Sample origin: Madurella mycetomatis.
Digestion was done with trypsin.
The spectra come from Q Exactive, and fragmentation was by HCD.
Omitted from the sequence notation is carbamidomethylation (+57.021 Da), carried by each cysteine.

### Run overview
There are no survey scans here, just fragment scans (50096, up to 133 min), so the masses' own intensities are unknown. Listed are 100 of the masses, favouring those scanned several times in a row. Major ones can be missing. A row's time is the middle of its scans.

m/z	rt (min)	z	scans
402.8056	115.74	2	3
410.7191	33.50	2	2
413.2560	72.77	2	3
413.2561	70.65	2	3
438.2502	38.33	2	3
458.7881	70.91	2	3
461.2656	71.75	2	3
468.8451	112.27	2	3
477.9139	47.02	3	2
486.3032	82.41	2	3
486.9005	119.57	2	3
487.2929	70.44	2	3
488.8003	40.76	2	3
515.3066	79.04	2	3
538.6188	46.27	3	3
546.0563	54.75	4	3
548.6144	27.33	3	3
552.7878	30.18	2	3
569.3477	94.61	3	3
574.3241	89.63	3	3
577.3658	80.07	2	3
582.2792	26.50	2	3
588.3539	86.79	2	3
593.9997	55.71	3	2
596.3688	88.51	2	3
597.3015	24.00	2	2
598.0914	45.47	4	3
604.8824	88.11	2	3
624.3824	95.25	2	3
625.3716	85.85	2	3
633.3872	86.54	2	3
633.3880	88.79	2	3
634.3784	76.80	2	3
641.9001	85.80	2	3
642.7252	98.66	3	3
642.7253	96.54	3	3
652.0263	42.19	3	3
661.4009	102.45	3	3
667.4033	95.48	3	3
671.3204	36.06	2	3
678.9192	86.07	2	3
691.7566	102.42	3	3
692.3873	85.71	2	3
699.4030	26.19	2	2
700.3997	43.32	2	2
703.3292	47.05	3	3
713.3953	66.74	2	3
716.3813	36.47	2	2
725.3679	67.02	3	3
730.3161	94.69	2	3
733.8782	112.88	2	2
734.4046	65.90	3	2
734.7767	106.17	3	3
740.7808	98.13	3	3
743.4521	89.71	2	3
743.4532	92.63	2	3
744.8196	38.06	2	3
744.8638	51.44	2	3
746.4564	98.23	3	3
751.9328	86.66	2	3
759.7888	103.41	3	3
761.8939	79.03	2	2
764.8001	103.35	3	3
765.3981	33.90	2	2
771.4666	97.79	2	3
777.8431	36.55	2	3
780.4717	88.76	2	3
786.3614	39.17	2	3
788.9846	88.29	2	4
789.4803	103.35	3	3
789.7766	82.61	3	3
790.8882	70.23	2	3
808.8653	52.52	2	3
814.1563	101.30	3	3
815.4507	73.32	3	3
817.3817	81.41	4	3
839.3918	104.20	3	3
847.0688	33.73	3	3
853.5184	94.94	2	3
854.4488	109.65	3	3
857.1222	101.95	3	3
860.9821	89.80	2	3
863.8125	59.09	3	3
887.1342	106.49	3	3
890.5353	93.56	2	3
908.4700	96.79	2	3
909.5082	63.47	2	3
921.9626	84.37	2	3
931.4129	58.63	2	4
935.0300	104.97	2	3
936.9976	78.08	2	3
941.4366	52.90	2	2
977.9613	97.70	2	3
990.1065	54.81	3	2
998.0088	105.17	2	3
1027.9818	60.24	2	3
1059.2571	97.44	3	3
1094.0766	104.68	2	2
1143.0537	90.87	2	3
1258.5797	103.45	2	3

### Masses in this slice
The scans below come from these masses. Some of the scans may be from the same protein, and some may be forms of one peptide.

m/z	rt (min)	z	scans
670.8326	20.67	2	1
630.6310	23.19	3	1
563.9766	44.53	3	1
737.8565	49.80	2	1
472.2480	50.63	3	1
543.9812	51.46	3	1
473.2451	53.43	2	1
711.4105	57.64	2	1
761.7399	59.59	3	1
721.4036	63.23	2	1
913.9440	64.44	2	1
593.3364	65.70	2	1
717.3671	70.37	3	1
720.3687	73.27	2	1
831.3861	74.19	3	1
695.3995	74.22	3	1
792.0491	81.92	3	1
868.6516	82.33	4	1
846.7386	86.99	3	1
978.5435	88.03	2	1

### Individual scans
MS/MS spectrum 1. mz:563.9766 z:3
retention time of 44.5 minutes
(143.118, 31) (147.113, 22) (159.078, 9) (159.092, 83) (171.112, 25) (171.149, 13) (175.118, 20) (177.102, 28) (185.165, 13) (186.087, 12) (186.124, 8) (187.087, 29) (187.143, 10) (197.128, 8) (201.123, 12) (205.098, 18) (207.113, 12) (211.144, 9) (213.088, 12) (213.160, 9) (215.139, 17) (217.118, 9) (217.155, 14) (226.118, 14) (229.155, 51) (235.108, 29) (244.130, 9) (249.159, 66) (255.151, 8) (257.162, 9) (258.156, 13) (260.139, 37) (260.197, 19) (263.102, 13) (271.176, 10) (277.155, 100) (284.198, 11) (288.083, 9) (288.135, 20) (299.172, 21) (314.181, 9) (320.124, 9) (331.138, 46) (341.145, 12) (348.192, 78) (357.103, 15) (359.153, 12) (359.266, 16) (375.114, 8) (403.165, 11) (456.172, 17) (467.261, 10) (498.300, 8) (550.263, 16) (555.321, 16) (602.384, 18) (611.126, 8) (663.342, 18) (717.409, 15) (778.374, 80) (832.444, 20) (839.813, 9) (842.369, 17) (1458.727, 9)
Potential peptides:
1. GKQGIAVGFDDGSVVIK - strong, 90%
Source protein: Coatomer subunit beta' (MMYC01_207016, A0A175VV63)
Peaks accounted for: y1 147.113, y2 260.197, y3 359.266, y6 602.384, y7 717.409, y8 832.444, b2 186.124, b3 314.181, b6 555.321, b4-H2O 2+ 177.102, b5-NH3 467.261

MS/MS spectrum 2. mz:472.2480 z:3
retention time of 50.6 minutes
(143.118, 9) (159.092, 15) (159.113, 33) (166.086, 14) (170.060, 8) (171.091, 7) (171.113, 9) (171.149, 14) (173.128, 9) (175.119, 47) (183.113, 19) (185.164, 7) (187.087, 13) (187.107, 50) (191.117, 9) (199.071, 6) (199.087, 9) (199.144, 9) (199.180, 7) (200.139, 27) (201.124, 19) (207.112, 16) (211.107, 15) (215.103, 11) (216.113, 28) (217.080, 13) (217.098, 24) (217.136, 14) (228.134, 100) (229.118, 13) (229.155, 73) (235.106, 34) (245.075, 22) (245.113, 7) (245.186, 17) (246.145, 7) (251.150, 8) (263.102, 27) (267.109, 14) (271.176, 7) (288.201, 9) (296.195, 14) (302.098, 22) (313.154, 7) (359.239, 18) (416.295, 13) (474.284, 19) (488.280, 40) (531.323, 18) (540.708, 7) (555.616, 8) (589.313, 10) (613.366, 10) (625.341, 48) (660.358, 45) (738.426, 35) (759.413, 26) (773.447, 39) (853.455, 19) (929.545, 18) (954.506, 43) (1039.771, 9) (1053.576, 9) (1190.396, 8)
Potential peptides:
1. FDVVTDIHEAIR - very strong, 99%
Source protein: Coatomer subunit beta' (MMYC01_207016, A0A175VV63)
Peaks accounted for: y1 175.119, y2 288.201, y3 359.239, y4 488.280, y5 625.341, y6 738.426, y7 853.455, y8 954.506, y9 1053.576, b2 263.102, y2-NH3 271.176, a2 235.106

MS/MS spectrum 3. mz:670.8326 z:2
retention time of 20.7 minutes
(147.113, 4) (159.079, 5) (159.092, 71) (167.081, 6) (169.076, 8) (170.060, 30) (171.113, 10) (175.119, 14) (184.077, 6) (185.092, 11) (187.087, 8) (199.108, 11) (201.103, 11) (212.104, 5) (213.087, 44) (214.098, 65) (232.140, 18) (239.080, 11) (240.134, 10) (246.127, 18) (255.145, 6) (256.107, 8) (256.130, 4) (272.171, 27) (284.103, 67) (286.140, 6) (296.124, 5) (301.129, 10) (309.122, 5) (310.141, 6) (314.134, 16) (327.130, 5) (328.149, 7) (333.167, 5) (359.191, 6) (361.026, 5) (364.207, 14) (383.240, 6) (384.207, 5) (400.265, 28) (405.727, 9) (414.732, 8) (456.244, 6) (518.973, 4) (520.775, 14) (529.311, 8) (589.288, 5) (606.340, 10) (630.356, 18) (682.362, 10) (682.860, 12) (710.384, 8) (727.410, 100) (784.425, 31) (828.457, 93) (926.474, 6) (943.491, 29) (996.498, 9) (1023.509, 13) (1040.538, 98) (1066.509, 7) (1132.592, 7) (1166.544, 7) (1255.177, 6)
Potential peptides:
1. WNPDTPTEKPR - very strong, 99%
Source protein: Succinate dehydrogenase [ubiquinone] iron-sulfur subunit, mitochondrial (MMYC01_205817, A0A175VZ01)
Peaks accounted for: y1 175.119, y2 272.171, y3 400.265, y4 529.311, y5 630.356, y6 727.410, y6 2+ 364.207, y7 828.457, y7 2+ 414.732, y8 943.491, y9 1040.538, y9 2+ 520.775, b2 301.129, b10 1166.544, y2-NH3 255.145, y3-NH3 383.240, y6-NH3 710.384, y7-H2O 2+ 405.727, y9-NH3 1023.509, b2-NH3 284.103, internal TP-CO 171.113, internal PD-CO 185.092, internal TP 199.108, internal NP 212.104, internal PD 213.087, internal PDT-H2O 296.124, internal PTE-H2O 310.141, internal PDT 314.134, internal NPD 327.130, internal PTE 328.149, internal TEK 359.191, internal PTEK 456.244, W immonium 159.092

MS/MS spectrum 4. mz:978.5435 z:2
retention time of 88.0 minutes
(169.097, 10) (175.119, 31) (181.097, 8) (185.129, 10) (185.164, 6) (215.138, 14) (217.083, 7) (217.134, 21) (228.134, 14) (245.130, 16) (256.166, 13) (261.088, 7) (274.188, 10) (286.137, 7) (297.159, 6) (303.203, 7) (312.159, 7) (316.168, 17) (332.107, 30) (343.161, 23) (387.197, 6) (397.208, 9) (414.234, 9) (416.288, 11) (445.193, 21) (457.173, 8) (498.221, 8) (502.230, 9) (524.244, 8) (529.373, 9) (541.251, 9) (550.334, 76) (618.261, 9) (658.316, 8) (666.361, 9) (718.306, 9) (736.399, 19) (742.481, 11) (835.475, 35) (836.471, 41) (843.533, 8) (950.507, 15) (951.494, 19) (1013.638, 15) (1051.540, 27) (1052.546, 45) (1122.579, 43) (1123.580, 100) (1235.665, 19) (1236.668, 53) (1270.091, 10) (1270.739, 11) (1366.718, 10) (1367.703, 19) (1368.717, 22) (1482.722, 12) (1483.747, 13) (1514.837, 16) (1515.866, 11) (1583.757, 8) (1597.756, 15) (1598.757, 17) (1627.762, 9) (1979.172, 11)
Potential peptides:
1. GGLDVPFAADGLTGGVLLGVK - strong, 90%
Source protein: Coatomer subunit beta' (MMYC01_207016, A0A175VV63)
Peaks accounted for: y3 303.203, y4 416.288, y5 529.373, y8 742.481, y9 843.533, y11 1013.638, y14 1270.739, b3 228.134, b4 343.161
Probably mixed in: AALTDDMLATDVADYLVR/2 at m/z 976.99, with y1 175.119, b3 256.166, y2 274.188, y4 550.334, b7 718.306, y6 736.399, y9 1051.540, y10 1122.579, y11 1235.665

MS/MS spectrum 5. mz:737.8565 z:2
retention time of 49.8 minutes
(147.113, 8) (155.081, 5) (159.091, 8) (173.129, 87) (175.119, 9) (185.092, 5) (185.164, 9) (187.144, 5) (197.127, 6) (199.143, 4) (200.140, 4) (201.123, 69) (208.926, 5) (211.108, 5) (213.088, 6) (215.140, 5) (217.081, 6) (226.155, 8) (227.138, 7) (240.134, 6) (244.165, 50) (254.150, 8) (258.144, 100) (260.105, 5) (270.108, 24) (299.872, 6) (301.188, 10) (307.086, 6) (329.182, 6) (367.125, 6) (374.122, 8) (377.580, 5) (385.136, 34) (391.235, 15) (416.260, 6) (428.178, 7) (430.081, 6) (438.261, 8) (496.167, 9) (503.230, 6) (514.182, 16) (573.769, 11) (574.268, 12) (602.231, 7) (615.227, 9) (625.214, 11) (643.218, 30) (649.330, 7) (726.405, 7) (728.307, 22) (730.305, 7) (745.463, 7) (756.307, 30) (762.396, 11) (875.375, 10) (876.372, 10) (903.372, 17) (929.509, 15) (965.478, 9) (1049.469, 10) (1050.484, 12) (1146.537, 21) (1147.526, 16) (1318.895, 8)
Potential peptides:
1. SLGAPGDDEELFPK - very strong, 99%
Source protein: Coatomer subunit beta' (MMYC01_207016, A0A175VV63)
Peaks accounted for: y1 147.113, y2 244.165, y3 391.235, y6 762.396, y9 1049.469, y10 1146.537, y10 2+ 573.769, b2 201.123, b3 258.144, b4 329.182, y2-H2O 226.155, y2-NH3 227.138, b3-H2O 240.134, a2 173.129, a4 301.188, internal PG 155.081, internal PGD 270.108, internal PGDD 385.136, internal PGDDEE 643.218, y10 2+ M+1 574.268

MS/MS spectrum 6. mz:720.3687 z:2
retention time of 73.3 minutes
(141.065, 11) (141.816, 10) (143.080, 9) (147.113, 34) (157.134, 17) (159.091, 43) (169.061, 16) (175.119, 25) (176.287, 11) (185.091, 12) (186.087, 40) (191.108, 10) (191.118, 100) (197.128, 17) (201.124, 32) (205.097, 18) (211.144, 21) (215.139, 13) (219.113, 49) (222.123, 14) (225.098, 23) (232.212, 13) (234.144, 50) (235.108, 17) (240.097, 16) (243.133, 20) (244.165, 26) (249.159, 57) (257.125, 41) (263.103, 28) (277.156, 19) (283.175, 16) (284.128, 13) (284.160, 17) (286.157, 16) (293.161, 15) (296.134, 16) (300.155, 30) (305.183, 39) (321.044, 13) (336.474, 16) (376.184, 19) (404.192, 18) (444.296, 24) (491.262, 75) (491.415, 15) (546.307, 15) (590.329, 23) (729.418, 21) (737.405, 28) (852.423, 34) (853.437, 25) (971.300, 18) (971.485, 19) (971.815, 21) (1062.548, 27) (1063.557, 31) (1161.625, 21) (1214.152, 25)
Potential peptides:
1. AFGQALDFVWASK - very strong, 99%
Source protein: Coatomer subunit beta' (MMYC01_207016, A0A175VV63)
Peaks accounted for: y1 147.113, y2 234.144, y3 305.183, y4 491.262, y5 590.329, y6 737.405, y7 852.423, b2 219.113, b4 404.192, a2 191.118, internal GQA 257.125, internal ALD 300.155, internal LDF 376.184, W immonium 159.091

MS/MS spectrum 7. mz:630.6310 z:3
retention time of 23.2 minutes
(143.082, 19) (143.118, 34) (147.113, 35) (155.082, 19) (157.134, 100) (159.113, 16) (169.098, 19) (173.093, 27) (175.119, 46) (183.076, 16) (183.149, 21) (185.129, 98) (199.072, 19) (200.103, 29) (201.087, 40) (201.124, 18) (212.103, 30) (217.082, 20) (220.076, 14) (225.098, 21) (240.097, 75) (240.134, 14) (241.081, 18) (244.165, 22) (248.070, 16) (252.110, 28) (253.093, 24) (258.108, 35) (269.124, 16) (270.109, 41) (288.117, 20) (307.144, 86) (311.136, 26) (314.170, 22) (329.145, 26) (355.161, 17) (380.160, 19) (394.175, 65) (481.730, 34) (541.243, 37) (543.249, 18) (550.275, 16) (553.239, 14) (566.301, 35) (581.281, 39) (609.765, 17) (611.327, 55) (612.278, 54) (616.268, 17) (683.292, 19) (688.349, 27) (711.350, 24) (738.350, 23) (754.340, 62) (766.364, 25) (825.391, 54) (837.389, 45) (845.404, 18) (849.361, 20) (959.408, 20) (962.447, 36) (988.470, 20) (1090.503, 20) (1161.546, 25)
Potential peptides:
1. LAEQASEAGAHNVAFSCK - very strong, 99%
Source protein: Coatomer subunit beta' (MMYC01_207016, A0A175VV63)
Peaks accounted for: y1 147.113, y2 307.144, y3 394.175, y4 541.243, y5 612.278, y6 711.350, y7 825.391, y8 962.447, y8 2+ 481.730, y10 1090.503, y11 1161.546, y11 2+ 581.281, b2 185.129, b3 314.170, a2 157.134, internal AGA 200.103, internal EAG-H2O 240.097, internal EAG 258.108, internal ASE-H2O 270.109, internal ASE 288.117, internal AEQ-H2O 311.136, internal AEQ 329.145

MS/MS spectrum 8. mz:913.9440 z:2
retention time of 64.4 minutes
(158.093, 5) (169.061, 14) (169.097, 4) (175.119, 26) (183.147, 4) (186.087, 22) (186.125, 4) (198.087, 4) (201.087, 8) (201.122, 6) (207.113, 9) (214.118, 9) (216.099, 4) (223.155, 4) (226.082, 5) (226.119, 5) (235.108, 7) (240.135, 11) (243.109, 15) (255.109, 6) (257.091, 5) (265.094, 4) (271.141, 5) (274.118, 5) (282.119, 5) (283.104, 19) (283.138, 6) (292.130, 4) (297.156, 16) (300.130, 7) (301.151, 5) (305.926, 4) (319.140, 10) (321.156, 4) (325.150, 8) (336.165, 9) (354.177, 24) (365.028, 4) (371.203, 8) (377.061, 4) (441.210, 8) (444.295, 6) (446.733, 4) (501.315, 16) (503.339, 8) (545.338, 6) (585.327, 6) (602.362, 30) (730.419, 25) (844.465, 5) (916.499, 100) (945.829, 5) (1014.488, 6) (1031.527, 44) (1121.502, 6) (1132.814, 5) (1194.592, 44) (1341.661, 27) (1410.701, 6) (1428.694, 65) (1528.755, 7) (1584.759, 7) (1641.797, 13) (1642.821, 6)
Potential peptides:
1. GQGGVSFYDWQTGGLVR - very strong, 99%
Source protein: Coatomer subunit beta' (MMYC01_207016, A0A175VV63)
Peaks accounted for: y1 175.119, y4 444.295, y5 501.315, y6 602.362, y7 730.419, y8 916.499, y9 1031.527, y10 1194.592, y11 1341.661, y12 1428.694, y15 1641.797, b2 186.087, b3 243.109, b4 300.130, b2-NH3 169.061, b3-NH3 226.082, b4-H2O 282.119, b4-NH3 283.104, a2 158.093, internal TGG-H2O 198.087, internal SF-CO 207.113, internal GGV 214.118, internal TGG 216.099, internal SF 235.108, internal GGVS 301.151

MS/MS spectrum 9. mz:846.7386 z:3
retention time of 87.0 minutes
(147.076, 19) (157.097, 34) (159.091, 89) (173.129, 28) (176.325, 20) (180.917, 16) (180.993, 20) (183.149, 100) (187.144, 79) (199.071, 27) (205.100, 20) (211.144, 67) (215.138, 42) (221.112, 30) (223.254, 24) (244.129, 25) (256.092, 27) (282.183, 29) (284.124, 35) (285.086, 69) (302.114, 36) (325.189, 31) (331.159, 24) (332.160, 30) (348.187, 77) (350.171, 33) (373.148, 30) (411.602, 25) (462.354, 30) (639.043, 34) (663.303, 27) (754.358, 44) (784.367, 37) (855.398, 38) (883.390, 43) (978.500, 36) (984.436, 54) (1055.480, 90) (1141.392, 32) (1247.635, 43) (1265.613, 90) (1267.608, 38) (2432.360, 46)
Potential peptides:
1. TLGDACLAAWDVPLATECFVNSK - strong, 90%
Source protein: Coatomer subunit beta' (MMYC01_207016, A0A175VV63)
Peaks accounted for: y3 348.187, y6 754.358, y7 883.390, y8 984.436, y9 1055.480, y11 1265.613, b2 215.138, y3-NH3 331.159, b8-H2O 784.367, b9-H2O 855.398, a2 187.144, internal PL-CO 183.149, internal PL 211.144, internal WD 302.114, internal AWD 373.148, W immonium 159.091

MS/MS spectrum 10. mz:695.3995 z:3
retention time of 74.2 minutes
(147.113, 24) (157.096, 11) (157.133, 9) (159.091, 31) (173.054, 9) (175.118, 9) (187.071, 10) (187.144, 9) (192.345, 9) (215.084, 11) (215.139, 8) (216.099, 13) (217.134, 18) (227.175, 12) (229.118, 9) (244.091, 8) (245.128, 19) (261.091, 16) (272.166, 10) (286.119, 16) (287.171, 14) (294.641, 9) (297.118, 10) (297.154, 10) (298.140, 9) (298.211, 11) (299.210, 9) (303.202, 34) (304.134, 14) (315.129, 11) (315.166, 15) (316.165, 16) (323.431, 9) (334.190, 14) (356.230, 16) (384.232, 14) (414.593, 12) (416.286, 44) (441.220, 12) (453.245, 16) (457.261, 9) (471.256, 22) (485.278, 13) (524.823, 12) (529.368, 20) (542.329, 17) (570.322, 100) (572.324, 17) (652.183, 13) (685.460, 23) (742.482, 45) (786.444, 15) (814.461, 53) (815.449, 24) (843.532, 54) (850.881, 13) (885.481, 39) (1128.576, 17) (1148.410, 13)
Against scan 4, this peptide measures about 128.10 Da heavier. The peaks in common include that scan's y3, y4, y5, y8 and y9. Moved by the same mass: scan 4's b3 to 356.230 (b4 here), b4 to 471.256 (b5 here).
Potential peptides:
1. KGGLDVPFAADGLTGGVLLGVK - very strong, 99%
Source protein: Coatomer subunit beta' (MMYC01_207016, A0A175VV63)
Peaks accounted for: y1 147.113, y3 303.202, y4 416.286, y5 529.368, y7 685.460, y8 742.482, y9 843.532, b4 356.230, b5 471.256, b6 570.322, b7 2+ 334.190, b9 885.481, b12 1128.576, b5-H2O 453.245, a6 542.329, internal GV 157.096, internal DG 173.054, internal AD 187.071, internal LT-CO 187.144, internal LT 215.139, internal TGG 216.099, internal PF-CO 217.134, internal LL 227.175, internal LD 229.118, internal ADG 244.091, internal PF 245.128, internal AADG 315.129, internal TGGV 315.166, internal PFA 316.165

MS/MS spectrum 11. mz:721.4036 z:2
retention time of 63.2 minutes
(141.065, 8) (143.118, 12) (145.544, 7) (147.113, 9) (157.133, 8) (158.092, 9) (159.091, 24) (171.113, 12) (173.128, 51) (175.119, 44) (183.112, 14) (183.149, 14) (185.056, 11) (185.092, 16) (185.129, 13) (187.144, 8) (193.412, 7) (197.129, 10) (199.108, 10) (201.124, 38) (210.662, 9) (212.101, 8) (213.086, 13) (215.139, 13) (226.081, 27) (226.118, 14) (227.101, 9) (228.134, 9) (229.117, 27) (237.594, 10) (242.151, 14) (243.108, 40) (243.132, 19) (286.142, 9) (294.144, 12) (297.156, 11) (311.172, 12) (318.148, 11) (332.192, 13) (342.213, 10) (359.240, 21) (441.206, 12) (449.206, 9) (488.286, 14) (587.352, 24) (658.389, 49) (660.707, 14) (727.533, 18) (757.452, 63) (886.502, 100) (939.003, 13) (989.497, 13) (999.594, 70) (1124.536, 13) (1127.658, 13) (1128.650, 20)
Potential peptides:
1. SLNQLEVAVELAR - very strong, 99%
Source protein: Coatomer subunit beta' (MMYC01_207016, A0A175VV63)
Peaks accounted for: y1 175.119, y3 359.240, y4 488.286, y5 587.352, y6 658.389, y7 757.452, y8 886.502, y9 999.594, y10 1127.658, b2 201.124, y1-NH3 158.092, y3-NH3 342.213, b2-H2O 183.112, b3-H2O 297.156, a2 173.128, internal VA-CO 143.118, internal LA-CO 157.133, internal VA 171.113, internal LA 185.129, internal LE-CO 215.139, internal LN 228.134, internal EV 229.117, internal QL 242.151, internal NQ 243.108, internal LE 243.132

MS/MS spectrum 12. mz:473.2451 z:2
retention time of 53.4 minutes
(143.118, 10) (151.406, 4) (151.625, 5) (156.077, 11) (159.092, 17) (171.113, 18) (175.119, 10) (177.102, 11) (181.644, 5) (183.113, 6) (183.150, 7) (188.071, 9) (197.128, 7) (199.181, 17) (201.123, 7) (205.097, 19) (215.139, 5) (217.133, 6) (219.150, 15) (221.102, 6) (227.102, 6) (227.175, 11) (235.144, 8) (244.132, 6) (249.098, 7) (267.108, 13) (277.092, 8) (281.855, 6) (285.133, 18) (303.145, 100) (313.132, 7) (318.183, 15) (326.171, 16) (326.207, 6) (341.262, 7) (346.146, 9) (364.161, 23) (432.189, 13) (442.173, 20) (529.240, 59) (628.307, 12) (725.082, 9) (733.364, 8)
Potential peptides: unknown

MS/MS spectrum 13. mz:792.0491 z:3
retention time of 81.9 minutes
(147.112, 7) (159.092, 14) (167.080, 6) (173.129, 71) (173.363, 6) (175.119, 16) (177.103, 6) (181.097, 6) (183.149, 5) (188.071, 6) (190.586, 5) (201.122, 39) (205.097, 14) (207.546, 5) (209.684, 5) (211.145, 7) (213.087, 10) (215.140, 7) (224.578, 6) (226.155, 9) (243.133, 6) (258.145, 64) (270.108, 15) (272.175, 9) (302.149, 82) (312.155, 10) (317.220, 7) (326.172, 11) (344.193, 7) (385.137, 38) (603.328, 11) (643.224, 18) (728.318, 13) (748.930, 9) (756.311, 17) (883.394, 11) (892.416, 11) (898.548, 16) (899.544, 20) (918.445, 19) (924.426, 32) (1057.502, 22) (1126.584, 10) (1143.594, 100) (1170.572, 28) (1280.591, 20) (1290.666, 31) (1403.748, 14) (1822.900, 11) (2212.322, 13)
Relative to scan 5, the neutral mass is about 899.43 Da heavier. Recurring here: scan 5's b2 and b3. Moved by the same mass: that scan's y2 to 1143.594 (y8 here), y3 to 1290.666 (y9 here).
Potential peptides:
1. SLGAPGDDEELFPKWEEWLR - strong, 90%
Source protein: Coatomer subunit beta' (MMYC01_207016, A0A175VV63)
Peaks accounted for: y1 175.119, y4 603.328, y6 918.445, y8 1143.594, y9 1290.666, y10 1403.748, b2 201.122, b3 258.145, a2 173.129, internal EL-CO 215.140, internal PK 226.155, internal EL 243.133, internal PGD 270.108, internal PGDD 385.137, internal PGDDEE 643.224, W immonium 159.092

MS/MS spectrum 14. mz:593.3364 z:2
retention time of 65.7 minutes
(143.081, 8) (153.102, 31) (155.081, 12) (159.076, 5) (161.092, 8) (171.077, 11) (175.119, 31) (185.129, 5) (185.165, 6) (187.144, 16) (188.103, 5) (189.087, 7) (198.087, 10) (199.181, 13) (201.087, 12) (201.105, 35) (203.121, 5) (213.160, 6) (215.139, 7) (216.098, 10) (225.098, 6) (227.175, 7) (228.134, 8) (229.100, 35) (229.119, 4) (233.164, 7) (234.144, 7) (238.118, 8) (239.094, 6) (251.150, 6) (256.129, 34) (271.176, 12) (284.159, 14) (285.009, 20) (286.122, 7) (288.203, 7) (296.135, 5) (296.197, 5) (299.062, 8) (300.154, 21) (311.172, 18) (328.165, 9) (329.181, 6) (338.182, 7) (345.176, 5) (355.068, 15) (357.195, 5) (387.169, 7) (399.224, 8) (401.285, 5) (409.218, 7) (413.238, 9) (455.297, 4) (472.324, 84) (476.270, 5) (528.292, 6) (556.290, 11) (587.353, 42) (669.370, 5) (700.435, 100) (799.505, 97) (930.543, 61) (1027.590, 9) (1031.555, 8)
Potential peptides:
1. TGPMVLDALIR - very strong, 99%
Source protein: Succinate dehydrogenase [ubiquinone] iron-sulfur subunit, mitochondrial (MMYC01_205817, A0A175VZ01)
Peaks accounted for: y1 175.119, y2 288.203, y3 401.285, y4 472.324, y5 587.353, y6 700.435, y7 799.505, y8 930.543, y9 1027.590, b2 159.076, b3 256.129, b4 387.169, y2-NH3 271.176, y4-NH3 455.297, b3-H2O 238.118, a3 228.134, internal GP 155.081, internal AL 185.129, internal VL-CO 185.165, internal LI-CO 199.181, internal PM-CO 201.105, internal VL 213.160, internal LI 227.175, internal PM 229.100, internal LD 229.119, internal GPM 286.122, internal LDA 300.154, internal VLDA 399.224, internal LDAL 413.238

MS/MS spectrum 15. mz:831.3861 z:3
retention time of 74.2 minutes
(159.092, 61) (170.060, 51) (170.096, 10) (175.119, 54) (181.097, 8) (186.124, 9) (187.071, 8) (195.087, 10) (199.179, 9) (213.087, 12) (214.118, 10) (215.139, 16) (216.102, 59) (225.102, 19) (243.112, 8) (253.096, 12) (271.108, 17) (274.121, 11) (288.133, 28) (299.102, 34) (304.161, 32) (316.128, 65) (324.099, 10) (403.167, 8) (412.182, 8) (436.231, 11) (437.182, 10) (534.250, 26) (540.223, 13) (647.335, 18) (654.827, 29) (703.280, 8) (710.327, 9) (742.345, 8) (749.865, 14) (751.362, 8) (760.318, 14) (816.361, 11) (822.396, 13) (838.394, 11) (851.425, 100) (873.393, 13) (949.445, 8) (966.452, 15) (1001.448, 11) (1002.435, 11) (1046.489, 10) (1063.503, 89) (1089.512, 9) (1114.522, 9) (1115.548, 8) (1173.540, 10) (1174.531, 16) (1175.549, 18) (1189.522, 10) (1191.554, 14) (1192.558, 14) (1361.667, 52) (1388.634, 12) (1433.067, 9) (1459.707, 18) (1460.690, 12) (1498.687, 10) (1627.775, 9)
Potential peptides: no reliable match

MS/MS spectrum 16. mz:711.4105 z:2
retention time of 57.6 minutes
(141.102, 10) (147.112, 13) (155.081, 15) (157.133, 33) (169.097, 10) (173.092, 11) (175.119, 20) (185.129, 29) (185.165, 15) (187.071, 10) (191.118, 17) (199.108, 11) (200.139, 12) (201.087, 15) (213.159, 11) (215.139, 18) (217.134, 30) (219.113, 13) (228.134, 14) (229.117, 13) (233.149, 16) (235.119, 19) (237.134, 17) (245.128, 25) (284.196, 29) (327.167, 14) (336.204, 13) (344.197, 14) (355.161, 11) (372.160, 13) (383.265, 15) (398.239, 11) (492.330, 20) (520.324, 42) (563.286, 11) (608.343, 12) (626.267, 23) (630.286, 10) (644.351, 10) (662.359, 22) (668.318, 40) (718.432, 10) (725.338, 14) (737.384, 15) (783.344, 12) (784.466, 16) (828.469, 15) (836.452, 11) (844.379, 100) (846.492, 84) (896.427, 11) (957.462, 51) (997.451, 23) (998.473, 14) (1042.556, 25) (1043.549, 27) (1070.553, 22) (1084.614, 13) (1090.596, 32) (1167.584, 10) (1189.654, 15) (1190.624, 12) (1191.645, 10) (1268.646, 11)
Potential peptides:
1. AIVVHPTQPFVLT - very strong, 99%
Source protein: Coatomer subunit beta' (MMYC01_207016, A0A175VV63)
Peaks accounted for: y2 233.149, b2 185.129, b3 284.196, b4 383.265, b5 520.324, b7 718.432, b8 846.492, b10 1090.596, y2-H2O 215.139, b8-H2O 828.469, a2 157.133, a5 492.330, internal PTQ 327.167, internal VVH 336.204, internal PFV 344.197

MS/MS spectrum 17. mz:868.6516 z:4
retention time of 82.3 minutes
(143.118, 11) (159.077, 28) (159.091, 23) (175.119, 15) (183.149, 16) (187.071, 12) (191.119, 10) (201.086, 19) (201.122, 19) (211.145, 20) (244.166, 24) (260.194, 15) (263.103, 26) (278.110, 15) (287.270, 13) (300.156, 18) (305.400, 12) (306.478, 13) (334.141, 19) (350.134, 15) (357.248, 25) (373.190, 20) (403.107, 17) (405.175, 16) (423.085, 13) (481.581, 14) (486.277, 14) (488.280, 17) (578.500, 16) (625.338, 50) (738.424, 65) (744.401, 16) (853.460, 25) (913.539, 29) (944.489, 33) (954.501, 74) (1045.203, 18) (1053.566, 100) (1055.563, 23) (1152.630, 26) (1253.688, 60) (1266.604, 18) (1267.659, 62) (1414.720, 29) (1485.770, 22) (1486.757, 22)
Against scan 2, this peptide measures about 2056.86 Da heavier. Recurring here: scan 2's y1, y4, y5, y6, y7, y8 and y9.
Potential peptides:
1. DAYNEAVHTGQVDDDGVEAAFDVVTDIHEAIR - strong, 90%
Source protein: Coatomer subunit beta' (MMYC01_207016, A0A175VV63)
Peaks accounted for: y1 175.119, y4 488.280, y5 625.338, y6 738.424, y7 853.460, y8 954.501, y9 1053.566, y10 1152.630, y11 1267.659, y12 1414.720, y13 1485.770, b2 187.071, b3 350.134, a2 159.077, internal EA 201.086, internal VT 201.122, internal FD 263.103, internal EAV 300.156, internal AFD 334.141, internal DDDG 403.107, internal AAFD 405.175

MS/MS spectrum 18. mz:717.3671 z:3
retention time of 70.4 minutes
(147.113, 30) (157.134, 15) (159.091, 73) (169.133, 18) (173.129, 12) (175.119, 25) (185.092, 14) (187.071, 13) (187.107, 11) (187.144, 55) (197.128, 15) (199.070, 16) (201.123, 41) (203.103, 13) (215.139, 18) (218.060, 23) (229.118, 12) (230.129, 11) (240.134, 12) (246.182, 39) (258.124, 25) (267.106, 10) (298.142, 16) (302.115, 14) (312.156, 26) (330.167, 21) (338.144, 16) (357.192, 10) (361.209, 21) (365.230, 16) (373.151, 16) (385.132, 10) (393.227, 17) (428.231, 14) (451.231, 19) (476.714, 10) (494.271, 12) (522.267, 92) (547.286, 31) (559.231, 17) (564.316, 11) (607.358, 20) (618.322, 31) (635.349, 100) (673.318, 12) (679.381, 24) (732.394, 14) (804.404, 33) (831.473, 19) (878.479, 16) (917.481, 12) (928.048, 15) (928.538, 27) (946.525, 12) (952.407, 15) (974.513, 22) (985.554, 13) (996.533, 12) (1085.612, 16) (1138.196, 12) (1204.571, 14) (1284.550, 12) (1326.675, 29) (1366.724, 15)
Potential peptides:
1. ALAHEIPVDTEGLWAWDVK - very strong, 99%
Source protein: RNA-binding protein 25 (MMYC01_203536, A0A175WBQ1)
Peaks accounted for: y1 147.113, y2 246.182, y3 361.209, y4 547.286, y5 618.322, y6 804.404, y7 917.481, y8 974.513, b4 393.227, b5 522.267, b6 635.349, b7 732.394, b8 831.473, a2 157.134, a4 365.230, a5 494.271, a6 607.358, internal PVD 312.156, internal AHE 338.144, internal GLW 357.192, internal AWD 373.151, internal GLWA 428.231, internal LAHE 451.231, internal WAWD 559.231, W immonium 159.091

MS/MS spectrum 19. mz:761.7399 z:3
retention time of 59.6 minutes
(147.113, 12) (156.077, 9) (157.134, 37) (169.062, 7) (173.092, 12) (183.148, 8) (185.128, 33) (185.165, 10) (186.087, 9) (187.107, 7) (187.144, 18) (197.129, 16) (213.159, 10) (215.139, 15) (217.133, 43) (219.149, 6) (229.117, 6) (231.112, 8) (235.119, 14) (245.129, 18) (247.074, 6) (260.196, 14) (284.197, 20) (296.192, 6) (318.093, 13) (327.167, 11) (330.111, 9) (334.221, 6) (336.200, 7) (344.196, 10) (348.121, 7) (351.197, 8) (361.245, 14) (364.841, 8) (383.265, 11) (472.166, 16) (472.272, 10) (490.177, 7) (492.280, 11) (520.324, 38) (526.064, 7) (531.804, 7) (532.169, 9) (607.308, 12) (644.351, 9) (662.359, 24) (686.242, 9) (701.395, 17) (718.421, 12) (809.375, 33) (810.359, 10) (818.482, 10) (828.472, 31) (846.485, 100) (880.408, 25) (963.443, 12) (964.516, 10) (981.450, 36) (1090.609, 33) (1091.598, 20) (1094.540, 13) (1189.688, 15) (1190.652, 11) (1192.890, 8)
Relative to scan 16, this peptide measures about 861.39 Da heavier. Recurring here: that scan's b2, b3, b4, b5, b7, b8 and b10. Moved by the same mass: that scan's y2 to 1094.540 (y10 here).
Potential peptides:
1. AIVVHPTQPFVLTASDDMTIK - very strong, 99%
Source protein: Coatomer subunit beta' (MMYC01_207016, A0A175VV63)
Peaks accounted for: y1 147.113, y2 260.196, y3 361.245, y4 492.280, y5 607.308, y7 809.375, y8 880.408, y9 981.450, y10 1094.540, b2 185.128, b3 284.197, b4 383.265, b5 520.324, b7 718.421, b8 846.485, b9 2+ 472.272, b10 1090.609, y9-H2O 963.443, b8-H2O 828.472, a2 157.134, internal TA 173.092, internal IV-CO 185.165, internal LT-CO 187.144, internal LT-H2O 197.129, internal IV 213.159, internal LT 215.139, internal PF-CO 217.133, internal HP 235.119, internal PF 245.129, internal DM 247.074, internal SDD 318.093, internal PTQ 327.167, internal DMT-H2O 330.111, internal VVH 336.200, internal PFV 344.196, internal DMT 348.121

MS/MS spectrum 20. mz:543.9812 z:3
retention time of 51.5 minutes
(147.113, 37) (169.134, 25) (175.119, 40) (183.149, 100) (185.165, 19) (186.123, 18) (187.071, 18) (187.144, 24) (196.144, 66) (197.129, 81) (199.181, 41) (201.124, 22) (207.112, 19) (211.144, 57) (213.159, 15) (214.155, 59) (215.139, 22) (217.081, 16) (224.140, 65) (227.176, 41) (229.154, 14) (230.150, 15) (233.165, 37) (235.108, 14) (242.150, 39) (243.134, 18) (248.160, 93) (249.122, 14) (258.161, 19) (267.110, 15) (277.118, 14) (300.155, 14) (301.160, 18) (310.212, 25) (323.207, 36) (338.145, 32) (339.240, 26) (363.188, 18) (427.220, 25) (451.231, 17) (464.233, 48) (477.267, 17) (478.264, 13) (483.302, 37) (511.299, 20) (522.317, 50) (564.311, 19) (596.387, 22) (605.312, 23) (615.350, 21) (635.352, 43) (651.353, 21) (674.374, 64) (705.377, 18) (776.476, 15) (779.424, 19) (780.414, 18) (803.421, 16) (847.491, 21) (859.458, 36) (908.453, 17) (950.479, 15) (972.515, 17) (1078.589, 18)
Potential peptides:
1. QLVPIKFEPITDTK at M+1 - very strong, 99%
Source protein: RNA-binding protein 25 (MMYC01_203536, A0A175WBQ1)
Peaks accounted for: y1 147.113, y2 248.160, y3 363.188, y4 464.233, y6 674.374, y7 803.421, y8 950.479, y9 1078.589, b2 242.150, y2-H2O 230.150, b2-H2O 224.140, b3-H2O 323.207, a2 214.155, internal LVP 310.212, internal PIK 339.240, internal PITD 427.220, internal PIKFE 615.350

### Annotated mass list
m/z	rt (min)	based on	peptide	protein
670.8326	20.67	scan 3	WNPDTPTEKPR	Succinate dehydrogenase [ubiquinone] iron-sulfur subunit, mitochondrial (A0A175VZ01)
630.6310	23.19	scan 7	LAEQASEAGAHNVAFSCK	Coatomer subunit beta' (A0A175VV63)
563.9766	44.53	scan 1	GKQGIAVGFDDGSVVIK	Coatomer subunit beta' (A0A175VV63)
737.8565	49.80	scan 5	SLGAPGDDEELFPK	Coatomer subunit beta' (A0A175VV63)
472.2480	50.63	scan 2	FDVVTDIHEAIR	Coatomer subunit beta' (A0A175VV63)
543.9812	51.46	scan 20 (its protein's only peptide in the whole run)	QLVPIKFEPITDTK at M+1	RNA-binding protein 25 (A0A175WBQ1) (rests on one peptide)
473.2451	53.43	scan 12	not assigned	-
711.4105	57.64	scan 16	AIVVHPTQPFVLT	Coatomer subunit beta' (A0A175VV63)
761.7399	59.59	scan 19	AIVVHPTQPFVLTASDDMTIK	Coatomer subunit beta' (A0A175VV63)
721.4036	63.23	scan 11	SLNQLEVAVELAR	Coatomer subunit beta' (A0A175VV63)
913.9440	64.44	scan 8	GQGGVSFYDWQTGGLVR	Coatomer subunit beta' (A0A175VV63)
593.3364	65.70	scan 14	TGPMVLDALIR	Succinate dehydrogenase [ubiquinone] iron-sulfur subunit, mitochondrial (A0A175VZ01)
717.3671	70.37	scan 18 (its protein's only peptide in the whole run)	ALAHEIPVDTEGLWAWDVK	RNA-binding protein 25 (A0A175WBQ1) (rests on one peptide)
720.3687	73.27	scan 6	AFGQALDFVWASK	Coatomer subunit beta' (A0A175VV63)
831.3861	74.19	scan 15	not assigned	-
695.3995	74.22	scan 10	KGGLDVPFAADGLTGGVLLGVK	Coatomer subunit beta' (A0A175VV63)
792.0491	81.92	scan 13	SLGAPGDDEELFPKWEEWLR	Coatomer subunit beta' (A0A175VV63)
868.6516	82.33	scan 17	DAYNEAVHTGQVDDDGVEAAFDVVTDIHEAIR	Coatomer subunit beta' (A0A175VV63)
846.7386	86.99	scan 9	TLGDACLAAWDVPLATECFVNSK	Coatomer subunit beta' (A0A175VV63)
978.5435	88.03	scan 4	GGLDVPFAADGLTGGVLLGVK	Coatomer subunit beta' (A0A175VV63)

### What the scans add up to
- Scans 1, 2, 4, 5, 6, 7, 8, 9, 10, 11, 13, 16, 17 and 19: 14 peptides of Coatomer subunit beta' (MMYC01_207016, A0A175VV63). These scans cover residues 102-122, 281-297, 384-396, 421-459, 493-524, 649-661, 671-693, 714-731 and 787-806 of its 835 residues.
- Scans 3 and 14: 2 peptides of Succinate dehydrogenase [ubiquinone] iron-sulfur subunit, mitochondrial (MMYC01_205817, A0A175VZ01). These scans cover residues 60-70 and 81-91 of its 284 residues.
- Scans 18 and 20: 2 peptides of RNA-binding protein 25 (MMYC01_203536, A0A175WBQ1). These scans cover residues 652-665 and 678-696 of its 781 residues.